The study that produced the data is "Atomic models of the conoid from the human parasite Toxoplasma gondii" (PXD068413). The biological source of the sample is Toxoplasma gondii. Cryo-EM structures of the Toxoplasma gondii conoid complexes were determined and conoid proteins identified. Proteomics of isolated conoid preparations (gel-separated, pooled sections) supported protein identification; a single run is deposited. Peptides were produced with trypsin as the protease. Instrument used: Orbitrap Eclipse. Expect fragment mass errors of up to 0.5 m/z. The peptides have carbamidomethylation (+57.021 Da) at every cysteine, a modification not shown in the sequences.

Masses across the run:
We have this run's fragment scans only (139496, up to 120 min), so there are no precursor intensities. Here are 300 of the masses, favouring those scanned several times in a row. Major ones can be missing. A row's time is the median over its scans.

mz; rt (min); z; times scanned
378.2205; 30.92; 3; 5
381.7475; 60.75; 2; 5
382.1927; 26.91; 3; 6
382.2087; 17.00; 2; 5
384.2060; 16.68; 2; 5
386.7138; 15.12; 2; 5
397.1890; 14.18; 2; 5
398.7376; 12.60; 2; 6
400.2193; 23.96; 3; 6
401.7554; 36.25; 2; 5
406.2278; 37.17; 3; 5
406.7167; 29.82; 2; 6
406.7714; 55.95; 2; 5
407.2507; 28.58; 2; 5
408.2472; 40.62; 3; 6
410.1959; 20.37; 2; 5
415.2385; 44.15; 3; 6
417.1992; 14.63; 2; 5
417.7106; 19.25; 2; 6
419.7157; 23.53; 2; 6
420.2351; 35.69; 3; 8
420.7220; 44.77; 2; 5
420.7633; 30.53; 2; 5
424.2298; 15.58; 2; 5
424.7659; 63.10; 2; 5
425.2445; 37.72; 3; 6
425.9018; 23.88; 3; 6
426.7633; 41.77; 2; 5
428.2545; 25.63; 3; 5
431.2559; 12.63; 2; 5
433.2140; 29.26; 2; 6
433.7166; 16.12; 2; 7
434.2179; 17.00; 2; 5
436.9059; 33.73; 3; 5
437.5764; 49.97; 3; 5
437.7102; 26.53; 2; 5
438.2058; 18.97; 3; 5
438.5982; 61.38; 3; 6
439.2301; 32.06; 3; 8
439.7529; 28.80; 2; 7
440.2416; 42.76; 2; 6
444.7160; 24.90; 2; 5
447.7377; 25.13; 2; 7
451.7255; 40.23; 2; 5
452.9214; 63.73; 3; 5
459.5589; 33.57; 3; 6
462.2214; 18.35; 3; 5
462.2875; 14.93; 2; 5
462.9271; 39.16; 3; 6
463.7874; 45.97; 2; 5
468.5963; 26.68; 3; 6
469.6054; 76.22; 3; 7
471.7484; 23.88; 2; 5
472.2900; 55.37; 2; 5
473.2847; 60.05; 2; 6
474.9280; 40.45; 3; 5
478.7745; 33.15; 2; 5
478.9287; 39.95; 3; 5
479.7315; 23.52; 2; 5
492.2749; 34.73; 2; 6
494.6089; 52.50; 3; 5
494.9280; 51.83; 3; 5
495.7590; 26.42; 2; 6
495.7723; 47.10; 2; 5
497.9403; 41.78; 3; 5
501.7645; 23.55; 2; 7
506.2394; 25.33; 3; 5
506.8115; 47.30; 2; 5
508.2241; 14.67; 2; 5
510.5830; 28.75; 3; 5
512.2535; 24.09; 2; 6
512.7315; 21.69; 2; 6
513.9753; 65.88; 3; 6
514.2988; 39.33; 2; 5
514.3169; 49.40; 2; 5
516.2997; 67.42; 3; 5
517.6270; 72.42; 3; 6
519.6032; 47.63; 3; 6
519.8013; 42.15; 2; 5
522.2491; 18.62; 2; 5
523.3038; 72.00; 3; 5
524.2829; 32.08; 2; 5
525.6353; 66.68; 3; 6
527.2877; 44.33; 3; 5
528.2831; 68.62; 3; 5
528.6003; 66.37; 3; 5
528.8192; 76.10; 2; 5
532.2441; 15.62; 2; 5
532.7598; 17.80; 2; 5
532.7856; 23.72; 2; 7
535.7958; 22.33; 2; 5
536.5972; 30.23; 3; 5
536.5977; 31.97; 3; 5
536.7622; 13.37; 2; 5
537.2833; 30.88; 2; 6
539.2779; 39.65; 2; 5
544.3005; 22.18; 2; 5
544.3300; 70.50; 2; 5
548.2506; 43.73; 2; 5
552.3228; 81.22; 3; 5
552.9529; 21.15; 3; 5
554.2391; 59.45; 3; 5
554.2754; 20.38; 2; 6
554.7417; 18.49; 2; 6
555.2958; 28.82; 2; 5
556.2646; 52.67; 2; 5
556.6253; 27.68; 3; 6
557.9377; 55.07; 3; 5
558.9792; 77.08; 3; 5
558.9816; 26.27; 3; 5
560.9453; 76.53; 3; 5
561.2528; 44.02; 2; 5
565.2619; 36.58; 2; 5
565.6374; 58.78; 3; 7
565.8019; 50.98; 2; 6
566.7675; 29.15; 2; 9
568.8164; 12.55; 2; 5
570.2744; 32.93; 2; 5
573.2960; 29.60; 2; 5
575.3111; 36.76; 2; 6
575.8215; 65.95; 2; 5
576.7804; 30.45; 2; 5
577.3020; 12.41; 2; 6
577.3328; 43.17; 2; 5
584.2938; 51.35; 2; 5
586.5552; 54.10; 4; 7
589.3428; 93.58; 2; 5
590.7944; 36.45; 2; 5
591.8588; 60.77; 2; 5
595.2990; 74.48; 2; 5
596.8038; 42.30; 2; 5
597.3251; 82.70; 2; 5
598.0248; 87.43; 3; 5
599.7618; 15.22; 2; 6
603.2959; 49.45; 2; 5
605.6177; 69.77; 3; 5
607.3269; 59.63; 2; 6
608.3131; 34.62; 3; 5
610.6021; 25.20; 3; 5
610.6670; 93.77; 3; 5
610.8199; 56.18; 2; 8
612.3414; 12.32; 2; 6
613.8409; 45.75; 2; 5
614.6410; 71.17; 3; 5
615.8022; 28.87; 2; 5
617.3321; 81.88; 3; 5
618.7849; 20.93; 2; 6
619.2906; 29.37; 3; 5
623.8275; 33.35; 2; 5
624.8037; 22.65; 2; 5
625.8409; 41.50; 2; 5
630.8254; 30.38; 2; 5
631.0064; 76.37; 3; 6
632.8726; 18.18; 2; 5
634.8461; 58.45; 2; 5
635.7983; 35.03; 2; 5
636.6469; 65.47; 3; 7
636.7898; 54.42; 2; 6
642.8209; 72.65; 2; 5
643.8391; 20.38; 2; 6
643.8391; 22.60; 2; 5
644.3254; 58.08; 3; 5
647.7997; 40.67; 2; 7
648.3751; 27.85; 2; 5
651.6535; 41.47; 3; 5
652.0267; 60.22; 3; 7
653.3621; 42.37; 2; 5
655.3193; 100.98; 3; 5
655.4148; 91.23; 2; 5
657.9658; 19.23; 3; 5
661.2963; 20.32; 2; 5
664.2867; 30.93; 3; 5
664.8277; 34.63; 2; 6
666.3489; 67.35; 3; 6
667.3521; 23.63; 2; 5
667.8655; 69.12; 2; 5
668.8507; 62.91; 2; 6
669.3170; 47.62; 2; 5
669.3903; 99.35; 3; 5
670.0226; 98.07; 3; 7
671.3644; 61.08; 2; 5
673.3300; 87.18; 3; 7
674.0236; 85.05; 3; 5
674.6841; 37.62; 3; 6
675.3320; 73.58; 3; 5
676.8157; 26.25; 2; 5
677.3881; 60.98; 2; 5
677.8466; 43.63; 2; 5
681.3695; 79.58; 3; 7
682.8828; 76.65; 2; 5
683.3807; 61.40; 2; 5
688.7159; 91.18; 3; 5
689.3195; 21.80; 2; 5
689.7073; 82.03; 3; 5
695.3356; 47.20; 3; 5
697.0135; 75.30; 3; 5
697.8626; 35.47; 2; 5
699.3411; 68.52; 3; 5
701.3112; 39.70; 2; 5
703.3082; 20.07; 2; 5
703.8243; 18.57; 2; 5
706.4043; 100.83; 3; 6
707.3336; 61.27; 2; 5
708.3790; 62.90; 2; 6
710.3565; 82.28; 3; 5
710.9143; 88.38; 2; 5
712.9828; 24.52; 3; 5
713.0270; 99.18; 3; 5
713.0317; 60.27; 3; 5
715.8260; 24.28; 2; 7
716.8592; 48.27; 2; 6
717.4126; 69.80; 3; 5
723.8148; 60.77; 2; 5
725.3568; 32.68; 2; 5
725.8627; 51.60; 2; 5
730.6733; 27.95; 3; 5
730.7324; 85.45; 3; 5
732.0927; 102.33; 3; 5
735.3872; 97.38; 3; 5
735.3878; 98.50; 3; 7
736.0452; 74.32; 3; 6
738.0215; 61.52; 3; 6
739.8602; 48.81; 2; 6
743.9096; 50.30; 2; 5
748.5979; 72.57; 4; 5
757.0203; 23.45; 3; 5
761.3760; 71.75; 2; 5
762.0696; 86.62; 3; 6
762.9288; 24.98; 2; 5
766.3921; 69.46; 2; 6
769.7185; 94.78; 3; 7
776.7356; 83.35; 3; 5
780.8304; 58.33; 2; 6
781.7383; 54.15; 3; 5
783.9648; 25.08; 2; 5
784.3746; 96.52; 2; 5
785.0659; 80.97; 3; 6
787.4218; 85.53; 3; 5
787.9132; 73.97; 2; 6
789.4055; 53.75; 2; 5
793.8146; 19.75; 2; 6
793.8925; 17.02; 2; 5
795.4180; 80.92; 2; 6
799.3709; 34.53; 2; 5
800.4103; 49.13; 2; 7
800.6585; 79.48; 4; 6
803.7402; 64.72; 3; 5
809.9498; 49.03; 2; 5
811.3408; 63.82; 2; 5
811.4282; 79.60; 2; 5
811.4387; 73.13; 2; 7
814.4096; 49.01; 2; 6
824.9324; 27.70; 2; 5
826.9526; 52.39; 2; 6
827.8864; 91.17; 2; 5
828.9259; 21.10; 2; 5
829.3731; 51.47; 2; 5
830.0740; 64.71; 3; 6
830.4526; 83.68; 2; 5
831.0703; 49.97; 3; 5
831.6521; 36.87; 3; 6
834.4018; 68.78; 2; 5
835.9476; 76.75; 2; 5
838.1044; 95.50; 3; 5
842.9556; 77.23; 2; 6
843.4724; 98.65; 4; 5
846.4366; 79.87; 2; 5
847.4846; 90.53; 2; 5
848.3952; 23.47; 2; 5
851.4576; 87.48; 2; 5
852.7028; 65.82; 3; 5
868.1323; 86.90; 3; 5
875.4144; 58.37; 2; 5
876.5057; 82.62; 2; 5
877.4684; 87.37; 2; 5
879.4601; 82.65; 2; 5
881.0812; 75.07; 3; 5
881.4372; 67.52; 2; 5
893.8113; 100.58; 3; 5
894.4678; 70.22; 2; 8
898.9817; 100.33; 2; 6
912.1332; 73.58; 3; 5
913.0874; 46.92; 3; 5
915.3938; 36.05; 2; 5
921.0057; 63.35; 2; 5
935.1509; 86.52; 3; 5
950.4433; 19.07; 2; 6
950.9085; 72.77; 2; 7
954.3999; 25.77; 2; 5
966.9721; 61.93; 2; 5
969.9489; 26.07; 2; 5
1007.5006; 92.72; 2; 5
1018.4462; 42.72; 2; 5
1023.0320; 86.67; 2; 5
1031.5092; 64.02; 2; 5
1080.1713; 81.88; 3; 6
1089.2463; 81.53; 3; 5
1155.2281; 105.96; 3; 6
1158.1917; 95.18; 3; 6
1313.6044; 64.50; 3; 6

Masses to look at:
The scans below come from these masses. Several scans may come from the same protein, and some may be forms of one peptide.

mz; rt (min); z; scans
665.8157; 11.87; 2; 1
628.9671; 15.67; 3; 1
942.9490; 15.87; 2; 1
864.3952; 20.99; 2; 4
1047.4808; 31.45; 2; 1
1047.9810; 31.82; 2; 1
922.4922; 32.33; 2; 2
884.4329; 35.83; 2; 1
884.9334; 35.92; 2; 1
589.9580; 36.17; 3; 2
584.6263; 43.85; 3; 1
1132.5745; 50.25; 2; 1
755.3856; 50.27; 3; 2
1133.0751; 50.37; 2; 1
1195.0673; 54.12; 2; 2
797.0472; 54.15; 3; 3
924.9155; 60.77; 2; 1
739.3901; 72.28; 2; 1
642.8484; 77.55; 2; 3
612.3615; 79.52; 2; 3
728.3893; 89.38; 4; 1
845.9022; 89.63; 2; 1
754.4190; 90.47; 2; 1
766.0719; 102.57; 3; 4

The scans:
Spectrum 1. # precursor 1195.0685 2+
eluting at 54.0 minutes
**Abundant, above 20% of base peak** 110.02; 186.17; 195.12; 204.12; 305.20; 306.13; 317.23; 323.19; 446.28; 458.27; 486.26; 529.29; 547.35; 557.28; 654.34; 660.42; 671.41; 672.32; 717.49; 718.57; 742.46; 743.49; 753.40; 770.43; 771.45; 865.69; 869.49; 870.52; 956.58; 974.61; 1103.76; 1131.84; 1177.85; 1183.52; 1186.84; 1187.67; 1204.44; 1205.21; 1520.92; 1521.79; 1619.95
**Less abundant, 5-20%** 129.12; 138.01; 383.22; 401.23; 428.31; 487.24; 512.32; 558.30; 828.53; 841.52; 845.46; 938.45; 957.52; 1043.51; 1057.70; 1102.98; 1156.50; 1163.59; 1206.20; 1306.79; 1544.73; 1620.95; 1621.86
Peptide candidates:
1. HGQYANVVSTNDEEQGLTELGK - 99%
Protein: Serine/threonine-protein phosphatase PGAM5, mitochondrial (TGRH88_001590, A0A7J6KE10)
Peak annotations:
y1-H2O: 129.12
y2-H2O: 186.17
b2: 195.12
y2: 204.12
b3-H2O: 305.20
y3: 317.23
b3: 323.19
y4-H2O: 428.31
y4: 446.28
a4: 458.27
b4: 486.26
b4 iso1: 487.24
a5: 529.29
y5: 547.35
b5: 557.28
b5 iso1: 558.30
b6-NH3: 654.34
y6: 660.42
b6: 671.41
b6 iso1: 672.32
y7: 717.49
y7 iso1: 718.57
a7: 742.46
b7-NH3: 753.40
b7: 770.43
b7 iso1: 771.45
y8-NH3: 828.53
a8: 841.52
y8: 845.46
b8: 869.49
b8 iso1: 870.52
b9-H2O: 938.45
b9 or y9-H2O: 956.58
y9: 974.61
b10: 1057.70
y10: 1103.76
y14: 1520.92
y14 iso1: 1521.79
b14: 1544.73
y15: 1619.95
y15 iso1: 1620.95

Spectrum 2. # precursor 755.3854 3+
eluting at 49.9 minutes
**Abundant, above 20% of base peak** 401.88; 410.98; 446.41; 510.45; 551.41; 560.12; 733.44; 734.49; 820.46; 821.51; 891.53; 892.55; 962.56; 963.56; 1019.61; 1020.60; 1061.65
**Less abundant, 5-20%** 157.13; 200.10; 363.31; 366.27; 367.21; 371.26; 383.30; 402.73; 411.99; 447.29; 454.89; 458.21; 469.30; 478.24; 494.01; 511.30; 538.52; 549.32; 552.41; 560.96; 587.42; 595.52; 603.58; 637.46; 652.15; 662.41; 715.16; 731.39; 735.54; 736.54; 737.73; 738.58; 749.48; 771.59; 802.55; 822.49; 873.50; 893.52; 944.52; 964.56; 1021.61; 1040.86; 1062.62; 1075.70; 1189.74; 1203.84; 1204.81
Peptide candidates:
1. ALPPTSPAPTAAQVAASPSADSEK - 99%
Protein: Serine/threonine-protein phosphatase PGAM5, mitochondrial (TGRH88_001590, A0A7J6KE10)
Peak annotations:
y3: 363.31
y8 2+: 410.98
y9 2+: 446.41
y4: 478.24
b12 2+: 538.52
y5: 549.32
y12 2+: 595.52
b14 2+: 652.15
y7: 733.44
y7 iso1: 734.49
precursor-H2O 3+: 749.48
y8: 820.46
y8 iso1: 821.51
y9-H2O: 873.50
y9: 891.53
y9 iso1: 892.55
y10-H2O: 944.52
y10: 962.56
y10 iso1: 963.56
y22 2+: 1040.86
y11: 1061.65
y11 iso1: 1062.62
b12: 1075.70
y12: 1189.74
b13: 1203.84
b13 iso1: 1204.81

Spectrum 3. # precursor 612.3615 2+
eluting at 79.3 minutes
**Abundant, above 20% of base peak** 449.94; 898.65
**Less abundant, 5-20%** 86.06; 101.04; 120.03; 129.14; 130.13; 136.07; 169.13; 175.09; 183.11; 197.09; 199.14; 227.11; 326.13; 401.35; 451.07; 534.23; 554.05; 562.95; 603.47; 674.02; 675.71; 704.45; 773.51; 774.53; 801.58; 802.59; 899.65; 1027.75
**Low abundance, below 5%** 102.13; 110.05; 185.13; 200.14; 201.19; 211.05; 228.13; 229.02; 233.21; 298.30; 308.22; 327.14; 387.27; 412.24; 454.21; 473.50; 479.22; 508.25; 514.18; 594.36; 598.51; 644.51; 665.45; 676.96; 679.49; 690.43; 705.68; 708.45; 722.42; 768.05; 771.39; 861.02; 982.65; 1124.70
Peptide candidates:
1. VPEPPGLVFLR - 99%
Protein: Transmembrane protein (TGME49_206540, S8F8P1)
Peak annotations:
immonium L/I: 86.06
immonium F: 120.03
a2: 169.13
y1: 175.09
b2: 197.09
a3: 298.30
b3-H2O: 308.22
b3: 326.13
y7 2+: 401.35
y8 2+: 449.94
y4: 534.23
y10 2+: 562.95
precursor-H2O 2+: 603.47
b7: 690.43
y6: 704.45
b8-H2O: 771.39
y7: 801.58
y7 iso1: 802.59
y8: 898.65
y8 iso1: 899.65
y10: 1124.70

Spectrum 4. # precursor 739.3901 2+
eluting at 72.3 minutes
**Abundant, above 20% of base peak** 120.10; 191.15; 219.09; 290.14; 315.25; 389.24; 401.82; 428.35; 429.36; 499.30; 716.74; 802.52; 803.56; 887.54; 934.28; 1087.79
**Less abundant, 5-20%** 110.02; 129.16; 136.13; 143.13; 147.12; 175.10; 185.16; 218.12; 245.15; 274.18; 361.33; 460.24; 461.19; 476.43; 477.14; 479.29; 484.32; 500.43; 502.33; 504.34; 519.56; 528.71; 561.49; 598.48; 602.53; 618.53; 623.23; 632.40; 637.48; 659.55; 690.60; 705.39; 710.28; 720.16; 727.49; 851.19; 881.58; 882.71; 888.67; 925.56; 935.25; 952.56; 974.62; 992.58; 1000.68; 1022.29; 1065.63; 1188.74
Peptide candidates:
1. AFATSLCEGLLPAK - 99%
Protein: Transmembrane protein (TGME49_206540, S8F8P1)
Peak annotations:
immonium F: 120.10
y1-H2O: 129.16
y1: 147.12
a2: 191.15
y2: 218.12
b2: 219.09
b3: 290.14
y3: 315.25
y4: 428.35
y4 iso1: 429.36
b5-H2O: 460.24
y6: 598.48
y7: 727.49
y8: 887.54
y8 iso1: 888.67
y9: 1000.68
y11: 1188.74

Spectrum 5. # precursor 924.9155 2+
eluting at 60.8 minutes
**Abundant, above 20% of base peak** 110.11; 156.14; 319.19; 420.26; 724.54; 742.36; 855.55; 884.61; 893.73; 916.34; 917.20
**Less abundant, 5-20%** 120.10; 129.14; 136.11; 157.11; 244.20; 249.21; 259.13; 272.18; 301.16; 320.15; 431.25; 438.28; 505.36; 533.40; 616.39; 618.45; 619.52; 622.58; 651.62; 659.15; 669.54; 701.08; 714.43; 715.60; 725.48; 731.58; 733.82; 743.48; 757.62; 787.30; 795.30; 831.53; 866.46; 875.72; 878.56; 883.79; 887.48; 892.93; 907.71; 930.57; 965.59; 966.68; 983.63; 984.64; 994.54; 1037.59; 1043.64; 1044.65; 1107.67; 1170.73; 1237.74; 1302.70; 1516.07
Peptide candidates:
1. EFGDVGHLQADM[Oxidation]ITYH - 99%
Protein: Serine/threonine-protein phosphatase PGAM5, mitochondrial (TGRH88_001590, A0A7J6KE10)
Peak annotations:
immonium H: 110.11
immonium F: 120.10
immonium Y: 136.11
y1: 156.14
a2: 249.21
b2-H2O: 259.13
y2-H2O: 301.16
y2: 319.19
y3: 420.26
b4-H2O: 431.25
y4: 533.40
y11 2+: 651.62
y12 2+: 701.08
a7: 714.43
b7: 742.36
b7 iso1: 743.48
y6: 795.30
b8: 855.55
y7: 866.46
precursor-H2O 2+: 916.34
b9-H2O: 965.59
b9: 983.63
b9 iso1: 984.64
y8: 994.54
b10-NH3: 1037.59
y9: 1107.67

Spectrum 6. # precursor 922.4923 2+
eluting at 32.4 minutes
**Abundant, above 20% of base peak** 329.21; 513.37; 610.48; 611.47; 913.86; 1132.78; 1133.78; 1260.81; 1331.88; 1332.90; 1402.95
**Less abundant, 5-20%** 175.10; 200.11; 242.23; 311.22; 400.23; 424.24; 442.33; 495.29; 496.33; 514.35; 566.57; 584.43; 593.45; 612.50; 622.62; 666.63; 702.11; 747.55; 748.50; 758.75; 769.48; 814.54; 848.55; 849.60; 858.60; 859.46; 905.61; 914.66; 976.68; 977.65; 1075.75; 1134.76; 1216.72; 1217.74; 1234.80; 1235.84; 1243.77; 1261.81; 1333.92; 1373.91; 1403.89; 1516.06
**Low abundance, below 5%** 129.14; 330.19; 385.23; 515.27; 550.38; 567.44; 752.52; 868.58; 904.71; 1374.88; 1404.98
Peptide candidates:
1. EAQLAAQGVQTHPPAAVR - 99%
Protein: Serine/threonine-protein phosphatase PGAM5, mitochondrial (TGRH88_001590, A0A7J6KE10)
Peak annotations:
y1: 175.10
b3-H2O: 311.22
b3: 329.21
b4-H2O: 424.24
b4: 442.33
b5-H2O: 495.29
b5 or y5: 513.37
b6: 584.43
y6-NH3: 593.45
y6: 610.48
y6 iso1: 611.47
y13 2+ or b13 2+: 666.63
y14 2+: 702.11
y7: 747.55
y7 iso1: 748.50
b8-NH3: 752.52
y15 2+: 758.75
b8: 769.48
y8: 848.55
y8 iso1: 849.60
b9: 868.58
precursor-H2O 2+: 913.86
y9: 976.68
y9 iso1: 977.65
y10: 1075.75
y11: 1132.78
y11 iso1: 1133.78
b12-H2O: 1216.72
b12-NH3: 1217.74
b12: 1234.80
b12 iso1: 1235.84
y12-NH3: 1243.77
y12: 1260.81
y12 iso1: 1261.81
y13: 1331.88
y13 iso1: 1332.90
y14: 1402.95
y14 iso1: 1403.89
y15: 1516.06

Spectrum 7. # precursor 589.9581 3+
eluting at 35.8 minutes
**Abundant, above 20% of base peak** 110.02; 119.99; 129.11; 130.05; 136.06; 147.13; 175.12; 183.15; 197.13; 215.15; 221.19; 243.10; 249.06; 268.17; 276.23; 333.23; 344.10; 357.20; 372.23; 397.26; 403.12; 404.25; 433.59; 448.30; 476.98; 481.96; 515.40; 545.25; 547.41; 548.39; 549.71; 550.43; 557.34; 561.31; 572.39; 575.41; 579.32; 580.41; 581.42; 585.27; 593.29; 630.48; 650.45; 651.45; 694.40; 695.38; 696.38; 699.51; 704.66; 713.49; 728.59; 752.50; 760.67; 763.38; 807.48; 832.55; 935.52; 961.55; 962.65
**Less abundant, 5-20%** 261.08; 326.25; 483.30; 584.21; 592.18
Peptide candidates:
1. TFKPTQEEIM[Oxidation]VDSAR - 99%
Protein: Serine/threonine-protein phosphatase PGAM5, mitochondrial (TGRH88_001590, A0A7J6KE10)
Peak annotations:
immonium F: 119.99
y1: 175.12
a2: 221.19
b2: 249.06
y3: 333.23
y7 2+: 404.25
y4: 448.30
y5: 547.41
y5 iso1: 548.39
b5-H2O: 557.34
b5: 575.41
precursor-H2O 3+: 584.21
y6: 694.40
y6 iso1: 695.38
y12 2+: 696.38
y13 2+: 760.67
y7: 807.48
b7: 832.55
b8: 961.55
b8 iso1: 962.65

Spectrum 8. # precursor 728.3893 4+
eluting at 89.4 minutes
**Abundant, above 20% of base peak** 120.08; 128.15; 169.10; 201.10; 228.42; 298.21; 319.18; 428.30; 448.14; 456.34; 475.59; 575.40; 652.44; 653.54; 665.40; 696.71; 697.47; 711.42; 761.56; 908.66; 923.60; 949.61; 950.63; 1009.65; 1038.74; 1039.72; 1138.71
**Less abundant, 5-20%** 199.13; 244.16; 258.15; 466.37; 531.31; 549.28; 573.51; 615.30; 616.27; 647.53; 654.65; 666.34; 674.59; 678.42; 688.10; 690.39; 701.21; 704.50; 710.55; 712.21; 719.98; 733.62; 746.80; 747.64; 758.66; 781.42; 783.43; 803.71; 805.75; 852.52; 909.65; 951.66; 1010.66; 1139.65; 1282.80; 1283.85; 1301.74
Peptide candidates:
1. EAFPDRPLLQDPLLAEGVPAEPVPPSR - 90%
Protein: Serine/threonine-protein phosphatase PGAM5, mitochondrial (TGRH88_001590, A0A7J6KE10)
Peak annotations:
immonium F: 120.08
b2: 201.10
y2-H2O: 244.16
y4: 456.34
y9 2+: 475.59
y6: 652.44
b12 2+: 690.39
y7: 781.42
b14 2+: 803.71
y8: 852.52
y9: 949.61
y9 iso1: 950.63
b11: 1282.80

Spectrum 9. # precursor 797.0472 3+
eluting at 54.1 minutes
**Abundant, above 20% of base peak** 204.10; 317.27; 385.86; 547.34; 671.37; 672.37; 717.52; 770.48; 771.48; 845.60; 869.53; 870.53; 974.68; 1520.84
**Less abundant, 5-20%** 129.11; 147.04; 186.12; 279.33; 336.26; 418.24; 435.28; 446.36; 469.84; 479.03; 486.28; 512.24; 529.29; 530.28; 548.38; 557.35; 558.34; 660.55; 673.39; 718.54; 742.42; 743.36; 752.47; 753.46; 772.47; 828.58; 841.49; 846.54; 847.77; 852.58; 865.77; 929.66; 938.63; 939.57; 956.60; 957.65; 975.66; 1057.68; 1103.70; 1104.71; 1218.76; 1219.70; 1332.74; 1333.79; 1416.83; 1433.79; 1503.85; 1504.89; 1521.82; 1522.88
The same neutral mass as scan 1, at another charge and at about the same time. The peaks in common include scan 1's y4, y5, y6, y7, y8, y9, y10 and y14.
Peptide candidates:
1. HGQYANVVSTNDEEQGLTELGK - 99%
Protein: Serine/threonine-protein phosphatase PGAM5, mitochondrial (TGRH88_001590, A0A7J6KE10)
Peak annotations:
y1-H2O: 129.11
y2: 204.10
b5 2+: 279.33
y3: 317.27
b6 2+: 336.26
b7 2+: 385.86
b8 2+: 435.28
y4: 446.36
b9 2+: 479.03
b4: 486.28
y5-NH3: 530.28
y5: 547.34
y5 iso1: 548.38
b5: 557.35
y6: 660.55
b6: 671.37
b6 iso1: 672.37
y7: 717.52
y7 iso1: 718.54
a7: 742.42
b7-NH3: 753.46
b7: 770.48
b7 iso1: 771.48
y8-NH3 or b15-NH3 2+: 828.58
a8: 841.49
y8: 845.60
y8 iso1: 846.54
b8-NH3: 852.58
b16 2+: 865.77
b8: 869.53
b8 iso1: 870.53
b9-H2O: 938.63
b9 or y9-H2O: 956.60
y9: 974.68
y9 iso1: 975.66
b10: 1057.68
y10: 1103.70
y10 iso1: 1104.71
y11: 1218.76
y11 iso1: 1219.70
y12: 1332.74
y13-NH3: 1416.83
y13: 1433.79
y14: 1520.84
y14 iso1: 1521.82

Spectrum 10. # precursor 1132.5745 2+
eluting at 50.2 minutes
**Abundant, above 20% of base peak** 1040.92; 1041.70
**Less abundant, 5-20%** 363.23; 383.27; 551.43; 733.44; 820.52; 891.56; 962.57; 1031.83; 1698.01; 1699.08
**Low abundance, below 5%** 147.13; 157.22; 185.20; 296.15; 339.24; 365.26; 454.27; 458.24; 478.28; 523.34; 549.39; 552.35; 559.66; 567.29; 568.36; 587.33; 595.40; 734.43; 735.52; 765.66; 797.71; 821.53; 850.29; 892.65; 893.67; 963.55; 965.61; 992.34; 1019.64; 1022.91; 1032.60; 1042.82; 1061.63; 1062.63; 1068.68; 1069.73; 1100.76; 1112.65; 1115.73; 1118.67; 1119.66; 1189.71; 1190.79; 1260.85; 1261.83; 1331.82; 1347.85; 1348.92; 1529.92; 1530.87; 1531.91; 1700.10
Same neutral mass as scan 2, at another charge and at about the same time. Shared peaks include scan 2's y4, y7, y8, y9, y10, y11, y12 and y22 2+.
Peptide candidates:
1. ALPPTSPAPTAAQVAASPSADSEK - 98%
Protein: Serine/threonine-protein phosphatase PGAM5, mitochondrial (TGRH88_001590, A0A7J6KE10)
Peak annotations:
y1: 147.13
a2: 157.22
y3: 363.23
y4: 478.28
b6: 567.29
y7: 733.44
y7 iso1: 734.43
b8: 735.52
y16 2+: 765.66
y8: 820.52
y8 iso1: 821.53
y9: 891.56
y10: 962.57
y10 iso1: 963.55
y21 2+: 992.34
y22-H2O 2+: 1031.83
y22 2+: 1040.92
y11: 1061.63
y11 iso1: 1062.63
y12: 1189.71
y12 iso1: 1190.79
y13: 1260.85
y13 iso1: 1261.83
y16: 1529.92
y16 iso1: 1530.87
b17: 1531.91

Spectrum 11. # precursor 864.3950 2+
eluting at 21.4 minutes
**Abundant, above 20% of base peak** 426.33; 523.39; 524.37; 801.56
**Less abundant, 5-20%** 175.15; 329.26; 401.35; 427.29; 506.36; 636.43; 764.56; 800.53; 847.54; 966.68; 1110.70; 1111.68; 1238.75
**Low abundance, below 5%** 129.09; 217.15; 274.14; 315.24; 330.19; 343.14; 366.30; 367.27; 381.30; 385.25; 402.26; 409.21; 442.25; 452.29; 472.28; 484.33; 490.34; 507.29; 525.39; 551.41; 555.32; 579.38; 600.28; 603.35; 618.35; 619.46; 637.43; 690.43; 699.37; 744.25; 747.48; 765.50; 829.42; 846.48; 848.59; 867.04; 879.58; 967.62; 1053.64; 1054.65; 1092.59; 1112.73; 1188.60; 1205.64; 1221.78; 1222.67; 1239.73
Peptide candidates:
1. TDSGEQGSSDQLPPPGR - 99%
Protein: Serine/threonine-protein phosphatase PGAM5, mitochondrial (TGRH88_001590, A0A7J6KE10)
Peak annotations:
y1: 175.15
b2: 217.15
y3: 329.26
b4-H2O: 343.14
y4: 426.33
y4 iso1: 427.29
b5-H2O: 472.28
b5: 490.34
y5-NH3: 506.36
y5: 523.39
y5 iso1: 524.37
b6-H2O: 600.28
b6: 618.35
y6: 636.43
y6 iso1: 637.43
y7: 764.56
y7 iso1: 765.50
y8: 879.58
y9: 966.68
y9 iso1: 967.62
y10: 1053.64
y11: 1110.70
y11 iso1: 1111.68
b12-NH3: 1188.60
b12: 1205.64
y12-NH3: 1221.78
y12-NH3 iso1: 1222.67
y12: 1238.75
y12 iso1: 1239.73

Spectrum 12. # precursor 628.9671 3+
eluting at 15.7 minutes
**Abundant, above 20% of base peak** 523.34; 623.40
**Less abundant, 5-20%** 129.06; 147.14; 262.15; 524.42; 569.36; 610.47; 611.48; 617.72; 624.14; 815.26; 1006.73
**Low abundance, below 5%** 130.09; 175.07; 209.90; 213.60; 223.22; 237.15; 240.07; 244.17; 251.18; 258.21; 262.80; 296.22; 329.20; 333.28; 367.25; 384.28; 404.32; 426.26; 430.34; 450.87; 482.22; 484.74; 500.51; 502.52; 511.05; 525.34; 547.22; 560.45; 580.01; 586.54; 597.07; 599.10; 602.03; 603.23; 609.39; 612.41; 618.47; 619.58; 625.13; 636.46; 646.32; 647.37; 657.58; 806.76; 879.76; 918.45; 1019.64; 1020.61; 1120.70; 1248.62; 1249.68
Peptide candidates:
1. RTDSGEQGSSDQLPPPGR via the M+1 peak - 99%
Protein: Serine/threonine-protein phosphatase PGAM5, mitochondrial (TGRH88_001590, A0A7J6KE10)
Peak annotations:
a1: 129.06
y1: 175.07
b2: 258.21
y5 2+: 262.15
y3: 329.20
y4: 426.26
y5: 523.34
y5 iso1: 524.42
y6: 636.46
b6: 646.32
b9: 918.45
b12: 1248.62

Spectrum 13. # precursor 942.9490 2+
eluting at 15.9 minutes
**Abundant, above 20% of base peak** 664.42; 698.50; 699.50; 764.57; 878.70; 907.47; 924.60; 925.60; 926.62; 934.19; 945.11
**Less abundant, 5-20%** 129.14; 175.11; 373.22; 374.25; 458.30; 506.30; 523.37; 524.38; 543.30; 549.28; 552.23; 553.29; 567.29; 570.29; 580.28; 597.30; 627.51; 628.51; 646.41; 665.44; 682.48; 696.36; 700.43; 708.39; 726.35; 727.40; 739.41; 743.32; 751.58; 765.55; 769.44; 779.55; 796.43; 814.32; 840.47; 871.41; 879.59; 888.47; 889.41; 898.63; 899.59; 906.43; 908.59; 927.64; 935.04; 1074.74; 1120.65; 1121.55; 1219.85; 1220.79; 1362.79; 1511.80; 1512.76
Peptide candidates:
1. RTDSGEQGSSDQLPPPGR via the M+1 peak - 75%
Protein: Serine/threonine-protein phosphatase PGAM5, mitochondrial (TGRH88_001590, A0A7J6KE10), if the peptide is right
Peak annotations:
a1: 129.14
y1: 175.11
b3: 373.22
y5: 523.37
b6: 646.41
y7: 764.57
y7 iso1: 765.55
b8-NH3 or y16 2+: 814.32
y8: 879.59
b11: 1120.65
b11 iso1: 1121.55
y15: 1511.80
y15 iso1: 1512.76

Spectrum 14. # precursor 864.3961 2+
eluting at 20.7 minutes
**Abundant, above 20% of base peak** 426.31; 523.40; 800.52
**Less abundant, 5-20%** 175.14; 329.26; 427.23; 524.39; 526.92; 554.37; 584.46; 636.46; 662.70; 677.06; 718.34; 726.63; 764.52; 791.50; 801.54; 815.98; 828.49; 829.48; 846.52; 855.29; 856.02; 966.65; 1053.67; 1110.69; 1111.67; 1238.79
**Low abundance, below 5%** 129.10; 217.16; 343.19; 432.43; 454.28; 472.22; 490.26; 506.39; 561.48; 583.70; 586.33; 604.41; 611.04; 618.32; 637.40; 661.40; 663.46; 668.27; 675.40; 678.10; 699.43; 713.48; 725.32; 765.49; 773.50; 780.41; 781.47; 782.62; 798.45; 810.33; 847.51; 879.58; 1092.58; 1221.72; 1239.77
Same precursor as scan 11. The peaks in common include that scan's y5, y6, y7, y8, y9, y10, y11 and y12.
Peptide candidates:
1. TDSGEQGSSDQLPPPGR - 99%
Protein: Serine/threonine-protein phosphatase PGAM5, mitochondrial (TGRH88_001590, A0A7J6KE10)
Peak annotations:
y1: 175.14
b2: 217.16
y3: 329.26
b4-H2O: 343.19
y4: 426.31
y4 iso1: 427.23
b5-H2O: 472.22
b5: 490.26
y5-NH3: 506.39
y5: 523.40
y5 iso1: 524.39
b6: 618.32
y6: 636.46
y6 iso1: 637.40
b7: 675.40
y7: 764.52
y7 iso1: 765.49
y8: 879.58
y9: 966.65
y10: 1053.67
y11: 1110.69
y11 iso1: 1111.67
y12-NH3: 1221.72
y12: 1238.79
y12 iso1: 1239.77

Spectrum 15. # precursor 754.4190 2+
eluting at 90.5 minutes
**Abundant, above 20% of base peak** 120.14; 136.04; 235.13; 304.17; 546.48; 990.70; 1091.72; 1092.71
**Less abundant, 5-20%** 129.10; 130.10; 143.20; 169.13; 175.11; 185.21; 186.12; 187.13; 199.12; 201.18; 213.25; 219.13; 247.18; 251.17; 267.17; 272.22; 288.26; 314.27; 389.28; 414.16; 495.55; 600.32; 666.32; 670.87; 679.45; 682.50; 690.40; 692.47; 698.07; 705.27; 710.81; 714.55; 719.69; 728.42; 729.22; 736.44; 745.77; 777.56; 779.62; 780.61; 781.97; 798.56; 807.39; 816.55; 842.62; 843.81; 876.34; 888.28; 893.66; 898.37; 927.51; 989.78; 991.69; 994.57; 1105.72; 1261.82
Peptide candidates:
1. VFGLPTNSFASVLR - 99%
Protein: Transmembrane protein (TGME49_206540, S8F8P1)
Peak annotations:
immonium F: 120.14
y1: 175.11
a2: 219.13
b2: 247.18
y2: 288.26
b3: 304.17
a4: 389.28
y10 2+: 546.48
y6: 692.47
y13 2+: 705.27
b7: 729.22
precursor-H2O 2+: 745.77
y7: 779.62
b8-H2O: 798.56
b8: 816.55
y8: 893.66
y9: 994.57
y10: 1091.72
y10 iso1: 1092.71
y12: 1261.82

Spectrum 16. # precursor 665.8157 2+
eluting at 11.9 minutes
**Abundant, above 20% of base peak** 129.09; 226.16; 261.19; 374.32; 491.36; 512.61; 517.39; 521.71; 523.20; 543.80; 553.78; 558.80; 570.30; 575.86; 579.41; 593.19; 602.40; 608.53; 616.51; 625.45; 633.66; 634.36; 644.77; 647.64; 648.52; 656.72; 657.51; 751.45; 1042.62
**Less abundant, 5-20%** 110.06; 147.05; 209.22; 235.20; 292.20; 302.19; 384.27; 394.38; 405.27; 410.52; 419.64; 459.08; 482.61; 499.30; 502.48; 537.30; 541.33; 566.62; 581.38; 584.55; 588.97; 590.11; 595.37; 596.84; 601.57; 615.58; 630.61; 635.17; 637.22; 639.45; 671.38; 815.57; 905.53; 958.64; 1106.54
Peptide candidates:
1. DGEASSHSQLATK - 95%
Protein: Transmembrane protein (TGME49_206540, S8F8P1)
Peak annotations:
immonium H: 110.06
y1-H2O: 129.09
y1: 147.05
b3: 302.19
y12 2+: 608.53
y6: 647.64
precursor-H2O 2+: 656.72
y9: 958.64

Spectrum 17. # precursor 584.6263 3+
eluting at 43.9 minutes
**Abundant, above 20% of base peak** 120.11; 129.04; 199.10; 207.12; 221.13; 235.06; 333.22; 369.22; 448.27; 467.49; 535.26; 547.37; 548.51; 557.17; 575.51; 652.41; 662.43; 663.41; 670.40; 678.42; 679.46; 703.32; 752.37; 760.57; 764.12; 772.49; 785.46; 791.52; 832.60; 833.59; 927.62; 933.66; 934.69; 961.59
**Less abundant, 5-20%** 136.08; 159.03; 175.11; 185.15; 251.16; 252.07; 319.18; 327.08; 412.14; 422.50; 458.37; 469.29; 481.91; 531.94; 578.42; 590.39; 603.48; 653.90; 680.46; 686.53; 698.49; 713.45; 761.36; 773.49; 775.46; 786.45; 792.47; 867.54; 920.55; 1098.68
Against scan 7, the neutral mass is about 16.00 Da lighter. Shared peaks include that scan's b5, b7, b8, y1, y3, y4 and y5. Moved by the same mass, divided by the ion's charge: scan 7's y6 to 678.42, y7 to 791.52, y13 2+ to 752.37.
Peptide candidates:
1. TFKPTQEEIMVDSAR - 99%
Protein: Serine/threonine-protein phosphatase PGAM5, mitochondrial (TGRH88_001590, A0A7J6KE10)
Peak annotations:
immonium F: 120.11
y1: 175.11
a2: 221.13
y3: 333.22
y4: 448.27
y5: 547.37
y5 iso1: 548.51
b5: 575.51
b10 2+: 603.48
y6: 678.42
y13 2+: 752.37
y7: 791.52
y7 iso1: 792.47
b7: 832.60
b7 iso1: 833.59
y8: 920.55
b8: 961.59

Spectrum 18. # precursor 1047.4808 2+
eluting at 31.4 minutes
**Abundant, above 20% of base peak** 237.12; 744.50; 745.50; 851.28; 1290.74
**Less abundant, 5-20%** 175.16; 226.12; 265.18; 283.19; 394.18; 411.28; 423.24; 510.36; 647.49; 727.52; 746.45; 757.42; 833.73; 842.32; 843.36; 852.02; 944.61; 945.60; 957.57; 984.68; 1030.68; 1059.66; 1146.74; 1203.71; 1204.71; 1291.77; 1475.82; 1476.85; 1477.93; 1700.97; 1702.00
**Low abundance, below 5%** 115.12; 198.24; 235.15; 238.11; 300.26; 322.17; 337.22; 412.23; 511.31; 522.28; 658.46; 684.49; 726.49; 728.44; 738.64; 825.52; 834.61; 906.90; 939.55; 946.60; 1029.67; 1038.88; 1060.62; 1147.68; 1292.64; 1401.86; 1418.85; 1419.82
Peptide candidates:
1. TYEPQGQSGSDTVPHSTFR - 99%
Protein: Serine/threonine-protein phosphatase PGAM5, mitochondrial (TGRH88_001590, A0A7J6KE10)
Peak annotations:
y1: 175.16
a2: 237.12
b2: 265.18
y2: 322.17
b3: 394.18
y3: 423.24
y4: 510.36
y4 iso1: 511.31
y5: 647.49
b6-H2O: 658.46
y6-H2O: 726.49
y6-NH3: 727.52
y6-NH3 iso1: 728.44
y14 2+: 738.64
y6: 744.50
y6 iso1: 745.50
y7-H2O: 825.52
y7: 843.36
y16 2+: 851.28
y8: 944.61
y8 iso1: 945.60
y9: 1059.66
y9 iso1: 1060.62
y10: 1146.74
y10 iso1: 1147.68
y11: 1203.71
y11 iso1: 1204.71
y12: 1290.74
y12 iso1: 1291.77
y13-NH3: 1401.86
y13: 1418.85
y14: 1475.82
y14 iso1: 1476.85
y16: 1700.97
y16 iso1: 1702.00

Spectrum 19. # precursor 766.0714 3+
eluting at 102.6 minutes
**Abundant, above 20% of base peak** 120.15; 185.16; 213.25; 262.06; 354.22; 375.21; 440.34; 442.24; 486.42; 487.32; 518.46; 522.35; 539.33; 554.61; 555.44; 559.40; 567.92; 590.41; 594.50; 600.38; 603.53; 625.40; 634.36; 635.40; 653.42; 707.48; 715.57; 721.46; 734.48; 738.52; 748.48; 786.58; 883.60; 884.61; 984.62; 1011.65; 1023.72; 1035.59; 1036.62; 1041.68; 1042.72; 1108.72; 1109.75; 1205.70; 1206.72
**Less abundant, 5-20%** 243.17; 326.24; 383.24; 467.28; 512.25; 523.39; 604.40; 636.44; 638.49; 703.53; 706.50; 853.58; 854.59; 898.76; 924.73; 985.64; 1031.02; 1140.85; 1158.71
Peptide candidates:
1. VSSFASQPALSLPSAFFSPSLR - 90%
Protein: Transmembrane protein (TGME49_206540, S8F8P1)
Peak annotations:
immonium F: 120.15
y3: 375.21
y5: 559.40
y6: 706.50
b7: 707.48
y15-H2O 2+ or b8-H2O: 786.58
y7: 853.58
y8: 924.73
y9: 1011.65
y10: 1108.72
y10 iso1: 1109.75

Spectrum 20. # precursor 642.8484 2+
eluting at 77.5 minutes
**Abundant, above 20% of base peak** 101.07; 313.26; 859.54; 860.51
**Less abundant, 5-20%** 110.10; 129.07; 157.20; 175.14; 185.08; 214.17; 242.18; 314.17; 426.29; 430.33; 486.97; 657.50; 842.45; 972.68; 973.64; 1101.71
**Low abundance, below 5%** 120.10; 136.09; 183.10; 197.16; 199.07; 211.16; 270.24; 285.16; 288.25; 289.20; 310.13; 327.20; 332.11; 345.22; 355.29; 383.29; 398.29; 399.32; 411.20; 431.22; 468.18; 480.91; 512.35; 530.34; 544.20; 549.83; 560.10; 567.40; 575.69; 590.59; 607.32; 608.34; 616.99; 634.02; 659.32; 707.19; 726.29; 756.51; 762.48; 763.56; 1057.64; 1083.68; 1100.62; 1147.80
Peptide candidates:
1. ALQLPGCAWLR - 99%
Protein: Serine/threonine-protein phosphatase PGAM5, mitochondrial (TGRH88_001590, A0A7J6KE10)
Peak annotations:
a2 or y1-H2O: 157.20
y1: 175.14
b2: 185.08
y2-H2O: 270.24
a3: 285.16
y2: 288.25
b3: 313.26
a4: 398.29
b4: 426.29
y7 2+: 430.33
y6: 762.48
y6 iso1: 763.56
y7-NH3: 842.45
y7: 859.54
y7 iso1: 860.51
y8: 972.68
y8 iso1: 973.64
y9-NH3: 1083.68
y9: 1100.62

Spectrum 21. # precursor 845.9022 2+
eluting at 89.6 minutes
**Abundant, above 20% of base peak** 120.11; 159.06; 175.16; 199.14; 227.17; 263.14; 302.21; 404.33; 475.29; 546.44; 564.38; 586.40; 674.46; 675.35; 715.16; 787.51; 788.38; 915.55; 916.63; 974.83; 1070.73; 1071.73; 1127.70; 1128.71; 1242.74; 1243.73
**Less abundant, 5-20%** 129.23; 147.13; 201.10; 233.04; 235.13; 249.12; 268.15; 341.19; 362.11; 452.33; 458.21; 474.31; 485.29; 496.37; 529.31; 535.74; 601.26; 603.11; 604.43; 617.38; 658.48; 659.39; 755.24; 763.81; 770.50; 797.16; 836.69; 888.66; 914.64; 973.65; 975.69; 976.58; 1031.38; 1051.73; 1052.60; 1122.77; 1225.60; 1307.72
Peptide candidates:
1. FDWDGPWLQAATQR - 99%
Protein: Serine/threonine-protein phosphatase PGAM5, mitochondrial (TGRH88_001590, A0A7J6KE10)
Peak annotations:
immonium W: 159.06
y1: 175.16
a2: 235.13
b2: 263.14
y3: 404.33
y4: 475.29
y5: 546.44
b4 or y10 2+: 564.38
y6: 674.46
y6 iso1: 675.35
y12 2+: 715.16
y7-NH3: 770.50
y7: 787.51
y7 iso1: 788.38
y8: 973.65
y9: 1070.73
y9 iso1: 1071.73
y10: 1127.70
y10 iso1: 1128.71
y11: 1242.74
y11 iso1: 1243.73

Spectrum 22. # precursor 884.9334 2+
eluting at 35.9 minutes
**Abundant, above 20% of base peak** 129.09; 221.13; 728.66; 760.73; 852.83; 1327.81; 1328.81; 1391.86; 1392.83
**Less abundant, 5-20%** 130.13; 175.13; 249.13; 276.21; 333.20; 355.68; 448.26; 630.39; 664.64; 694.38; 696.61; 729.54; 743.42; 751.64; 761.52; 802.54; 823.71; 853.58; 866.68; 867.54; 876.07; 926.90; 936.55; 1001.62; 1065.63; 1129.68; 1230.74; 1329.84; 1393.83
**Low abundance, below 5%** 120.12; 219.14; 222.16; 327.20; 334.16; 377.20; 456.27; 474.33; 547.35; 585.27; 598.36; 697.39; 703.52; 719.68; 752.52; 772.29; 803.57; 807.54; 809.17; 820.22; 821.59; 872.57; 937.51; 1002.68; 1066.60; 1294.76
Peptide candidates:
1. TFKPTQEEIM[Oxidation]VDSAR via the M+1 peak - 99%
Protein: Serine/threonine-protein phosphatase PGAM5, mitochondrial (TGRH88_001590, A0A7J6KE10)
Peak annotations:
immonium F: 120.12
y1: 175.13
a2: 221.13
b2: 249.13
y3: 333.20
b3: 377.20
y4: 448.26
b4-H2O: 456.27
b4: 474.33
y6: 694.38
y12 2+: 696.61
b6: 703.52
y13 2+: 760.73
y7: 807.54
y8: 936.55
y8 iso1: 937.51
y9: 1065.63
y9 iso1: 1066.60
y11: 1294.76
y12: 1391.86
y12 iso1: 1392.83

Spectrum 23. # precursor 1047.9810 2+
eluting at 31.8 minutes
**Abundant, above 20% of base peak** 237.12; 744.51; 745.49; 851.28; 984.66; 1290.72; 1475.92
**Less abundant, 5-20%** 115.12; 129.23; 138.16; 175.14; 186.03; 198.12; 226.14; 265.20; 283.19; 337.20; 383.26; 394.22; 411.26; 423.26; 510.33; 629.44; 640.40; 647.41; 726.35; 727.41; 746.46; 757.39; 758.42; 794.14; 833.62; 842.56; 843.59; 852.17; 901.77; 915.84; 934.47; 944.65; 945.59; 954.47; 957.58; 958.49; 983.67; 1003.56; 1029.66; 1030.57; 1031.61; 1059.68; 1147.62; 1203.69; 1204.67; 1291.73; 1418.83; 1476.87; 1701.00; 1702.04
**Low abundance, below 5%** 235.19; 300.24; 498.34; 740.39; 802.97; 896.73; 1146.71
Peptide candidates:
1. TYEPQGQSGSDTVPHSTFR via the M+1 peak - 98%
Protein: Serine/threonine-protein phosphatase PGAM5, mitochondrial (TGRH88_001590, A0A7J6KE10)
Peak annotations:
y1: 175.14
a2: 237.12
b2: 265.20
b3: 394.22
y3: 423.26
y4: 510.33
y5-H2O: 629.44
y5: 647.41
y6: 744.51
y6 iso1: 745.49
y7: 843.59
y16 2+: 851.28
y8: 944.65
y8 iso1: 945.59
y9: 1059.68
y10: 1146.71
y11: 1203.69
y11 iso1: 1204.67
y12: 1290.72
y12 iso1: 1291.73
y13: 1418.83
y14: 1475.92
y14 iso1: 1476.87
y16: 1701.00
y16 iso1: 1702.04

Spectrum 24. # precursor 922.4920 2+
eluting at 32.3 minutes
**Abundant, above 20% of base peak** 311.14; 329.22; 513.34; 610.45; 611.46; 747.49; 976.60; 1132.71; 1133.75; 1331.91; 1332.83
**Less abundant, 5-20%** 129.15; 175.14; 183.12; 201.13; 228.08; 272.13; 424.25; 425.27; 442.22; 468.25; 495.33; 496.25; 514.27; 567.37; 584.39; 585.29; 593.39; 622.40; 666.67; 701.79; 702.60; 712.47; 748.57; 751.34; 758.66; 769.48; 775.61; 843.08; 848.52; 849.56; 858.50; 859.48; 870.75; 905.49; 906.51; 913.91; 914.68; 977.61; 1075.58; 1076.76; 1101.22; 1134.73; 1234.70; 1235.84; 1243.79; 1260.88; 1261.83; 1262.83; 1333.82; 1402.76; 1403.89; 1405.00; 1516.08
The same precursor as scan 6 and at about the same time. Recurring here: that scan's y8, y9, y10, y11, y12, y14, y15 and y15 2+.
Peptide candidates:
1. EAQLAAQGVQTHPPAAVR - 99%
Protein: Serine/threonine-protein phosphatase PGAM5, mitochondrial (TGRH88_001590, A0A7J6KE10)
Peak annotations:
y1: 175.14
b2-H2O: 183.12
b2: 201.13
b3-H2O: 311.14
b3: 329.22
b4-H2O: 424.25
b4: 442.22
b5-H2O or y5-H2O: 495.33
b5-NH3: 496.25
b5 or y5: 513.34
b6-NH3: 567.37
b6: 584.39
y6-NH3: 593.39
y6: 610.45
y6 iso1: 611.46
y13 2+ or b13 2+: 666.67
b7: 712.47
y7: 747.49
y7 iso1: 748.57
b8-H2O: 751.34
y15 2+: 758.66
b8: 769.48
y8: 848.52
y9: 976.60
y9 iso1: 977.61
y10: 1075.58
y10 iso1: 1076.76
y11: 1132.71
y11 iso1: 1133.75
b12: 1234.70
b12 iso1: 1235.84
y12-NH3: 1243.79
y12: 1260.88
y12 iso1: 1261.83
y13 or b13: 1331.91
y14: 1402.76
y14 iso1: 1403.89
y15: 1516.08

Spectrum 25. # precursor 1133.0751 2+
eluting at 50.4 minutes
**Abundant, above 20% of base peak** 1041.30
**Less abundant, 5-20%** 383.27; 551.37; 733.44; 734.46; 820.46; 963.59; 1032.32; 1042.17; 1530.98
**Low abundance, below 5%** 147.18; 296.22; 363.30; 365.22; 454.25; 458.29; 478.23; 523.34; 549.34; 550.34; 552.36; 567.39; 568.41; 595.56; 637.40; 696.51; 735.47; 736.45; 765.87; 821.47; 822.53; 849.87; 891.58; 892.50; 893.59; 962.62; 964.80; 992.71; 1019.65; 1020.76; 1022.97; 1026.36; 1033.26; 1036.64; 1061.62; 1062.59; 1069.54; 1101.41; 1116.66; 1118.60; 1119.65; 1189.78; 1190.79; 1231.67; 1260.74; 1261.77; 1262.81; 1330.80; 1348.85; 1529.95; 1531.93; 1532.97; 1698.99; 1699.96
Peptide candidates:
1. ALPPTSPAPTAAQ[Deamidated]VAASPSADSEK - 50%
2. ALPPTSPAPTAAQVAASPSADSEK via the M+1 peak - 40%
The extra dalton could be deamidation or an isotope peak.
Protein: Serine/threonine-protein phosphatase PGAM5, mitochondrial (TGRH88_001590, A0A7J6KE10)
Peak annotations (top candidate):
y3: 363.30
y4: 478.23
b6: 567.39
y7: 733.44
y8: 820.46
y8 iso1: 821.47
y9: 891.58
y19 2+: 893.59
y10: 962.62
y21 2+: 992.71
y22 2+: 1041.30
y11: 1061.62
y12: 1190.79
y13: 1261.77
y13 iso1: 1262.81
y16: 1530.98
y16 iso1: 1531.93
b17: 1532.97

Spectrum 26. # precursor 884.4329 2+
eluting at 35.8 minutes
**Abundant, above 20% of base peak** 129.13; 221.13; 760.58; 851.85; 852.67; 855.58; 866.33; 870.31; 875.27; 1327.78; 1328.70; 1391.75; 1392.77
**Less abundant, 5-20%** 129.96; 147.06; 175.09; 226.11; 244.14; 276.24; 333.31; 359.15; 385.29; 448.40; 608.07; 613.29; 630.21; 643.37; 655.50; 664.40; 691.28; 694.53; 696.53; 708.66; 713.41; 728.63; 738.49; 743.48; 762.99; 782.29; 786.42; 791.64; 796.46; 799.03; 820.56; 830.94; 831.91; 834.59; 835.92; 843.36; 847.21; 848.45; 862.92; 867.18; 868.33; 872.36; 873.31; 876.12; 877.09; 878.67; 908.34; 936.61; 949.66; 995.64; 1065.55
Same neutral mass as scan 7, at another charge and at about the same time. Shared peaks include that scan's y1, y3, y4, y6, y12 2+ and y13 2+.
Peptide candidates:
1. TFKPTQEEIM[Oxidation]VDSAR - 99%
Protein: Serine/threonine-protein phosphatase PGAM5, mitochondrial (TGRH88_001590, A0A7J6KE10)
Peak annotations:
y1: 175.09
a2: 221.13
y3: 333.31
b3-H2O: 359.15
y4: 448.40
y6: 694.53
y12 2+: 696.53
y13 2+: 760.58
precursor-H2O 2+: 875.27
y8: 936.61
y9: 1065.55
y12: 1391.75
y12 iso1: 1392.77

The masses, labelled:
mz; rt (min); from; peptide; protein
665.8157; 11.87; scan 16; DGEASSHSQLATK; Transmembrane protein (S8F8P1)
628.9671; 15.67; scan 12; RTDSGEQGSSDQLPPPGR via the M+1 peak; Serine/threonine-protein phosphatase PGAM5, mitochondrial (A0A7J6KE10)
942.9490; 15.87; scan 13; RTDSGEQGSSDQLPPPGR via the M+1 peak (uncertain); Serine/threonine-protein phosphatase PGAM5, mitochondrial (A0A7J6KE10), if the peptide is right
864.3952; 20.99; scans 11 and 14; TDSGEQGSSDQLPPPGR; Serine/threonine-protein phosphatase PGAM5, mitochondrial (A0A7J6KE10)
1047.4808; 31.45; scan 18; TYEPQGQSGSDTVPHSTFR; Serine/threonine-protein phosphatase PGAM5, mitochondrial (A0A7J6KE10)
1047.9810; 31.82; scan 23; TYEPQGQSGSDTVPHSTFR via the M+1 peak; Serine/threonine-protein phosphatase PGAM5, mitochondrial (A0A7J6KE10)
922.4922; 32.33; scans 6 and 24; EAQLAAQGVQTHPPAAVR; Serine/threonine-protein phosphatase PGAM5, mitochondrial (A0A7J6KE10)
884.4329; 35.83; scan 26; TFKPTQEEIM[Oxidation]VDSAR; Serine/threonine-protein phosphatase PGAM5, mitochondrial (A0A7J6KE10)
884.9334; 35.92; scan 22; TFKPTQEEIM[Oxidation]VDSAR via the M+1 peak; Serine/threonine-protein phosphatase PGAM5, mitochondrial (A0A7J6KE10)
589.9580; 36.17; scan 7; TFKPTQEEIM[Oxidation]VDSAR; Serine/threonine-protein phosphatase PGAM5, mitochondrial (A0A7J6KE10)
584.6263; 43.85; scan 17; TFKPTQEEIMVDSAR; Serine/threonine-protein phosphatase PGAM5, mitochondrial (A0A7J6KE10)
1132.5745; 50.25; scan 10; ALPPTSPAPTAAQVAASPSADSEK; Serine/threonine-protein phosphatase PGAM5, mitochondrial (A0A7J6KE10)
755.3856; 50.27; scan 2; ALPPTSPAPTAAQVAASPSADSEK; Serine/threonine-protein phosphatase PGAM5, mitochondrial (A0A7J6KE10)
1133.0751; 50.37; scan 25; ALPPTSPAPTAAQ[Deamidated]VAASPSADSEK (uncertain); Serine/threonine-protein phosphatase PGAM5, mitochondrial (A0A7J6KE10)
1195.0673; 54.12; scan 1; HGQYANVVSTNDEEQGLTELGK; Serine/threonine-protein phosphatase PGAM5, mitochondrial (A0A7J6KE10)
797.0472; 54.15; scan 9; HGQYANVVSTNDEEQGLTELGK; Serine/threonine-protein phosphatase PGAM5, mitochondrial (A0A7J6KE10)
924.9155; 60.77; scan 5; EFGDVGHLQADM[Oxidation]ITYH; Serine/threonine-protein phosphatase PGAM5, mitochondrial (A0A7J6KE10)
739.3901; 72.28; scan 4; AFATSLCEGLLPAK; Transmembrane protein (S8F8P1)
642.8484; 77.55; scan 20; ALQLPGCAWLR; Serine/threonine-protein phosphatase PGAM5, mitochondrial (A0A7J6KE10)
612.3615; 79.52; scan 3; VPEPPGLVFLR; Transmembrane protein (S8F8P1)
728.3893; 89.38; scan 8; EAFPDRPLLQDPLLAEGVPAEPVPPSR; Serine/threonine-protein phosphatase PGAM5, mitochondrial (A0A7J6KE10)
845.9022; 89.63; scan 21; FDWDGPWLQAATQR; Serine/threonine-protein phosphatase PGAM5, mitochondrial (A0A7J6KE10)
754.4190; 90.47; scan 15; VFGLPTNSFASVLR; Transmembrane protein (S8F8P1)
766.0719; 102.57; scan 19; VSSFASQPALSLPSAFFSPSLR; Transmembrane protein (S8F8P1)

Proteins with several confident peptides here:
- Scans 1, 2, 5, 6, 7, 8, 9, 10, 11, 12, 14, 17, 18, 20, 21, 22, 23, 24, 25 and 26: 11 peptides of Serine/threonine-protein phosphatase PGAM5, mitochondrial (TGRH88_001590, A0A7J6KE10). These scans cover residues 162-180, 191-208, 246-277, 297-318, 358-399, 411-434, 466-476 and 499-514 of its 514 residues. Scan 13 may belong here too.
- Scans 3, 4, 15, 16 and 19: 5 peptides of Transmembrane protein (TGME49_206540, S8F8P1). These scans cover residues 39-52, 54-75, 495-505, 913-925 and 1120-1133 of its 1255 residues.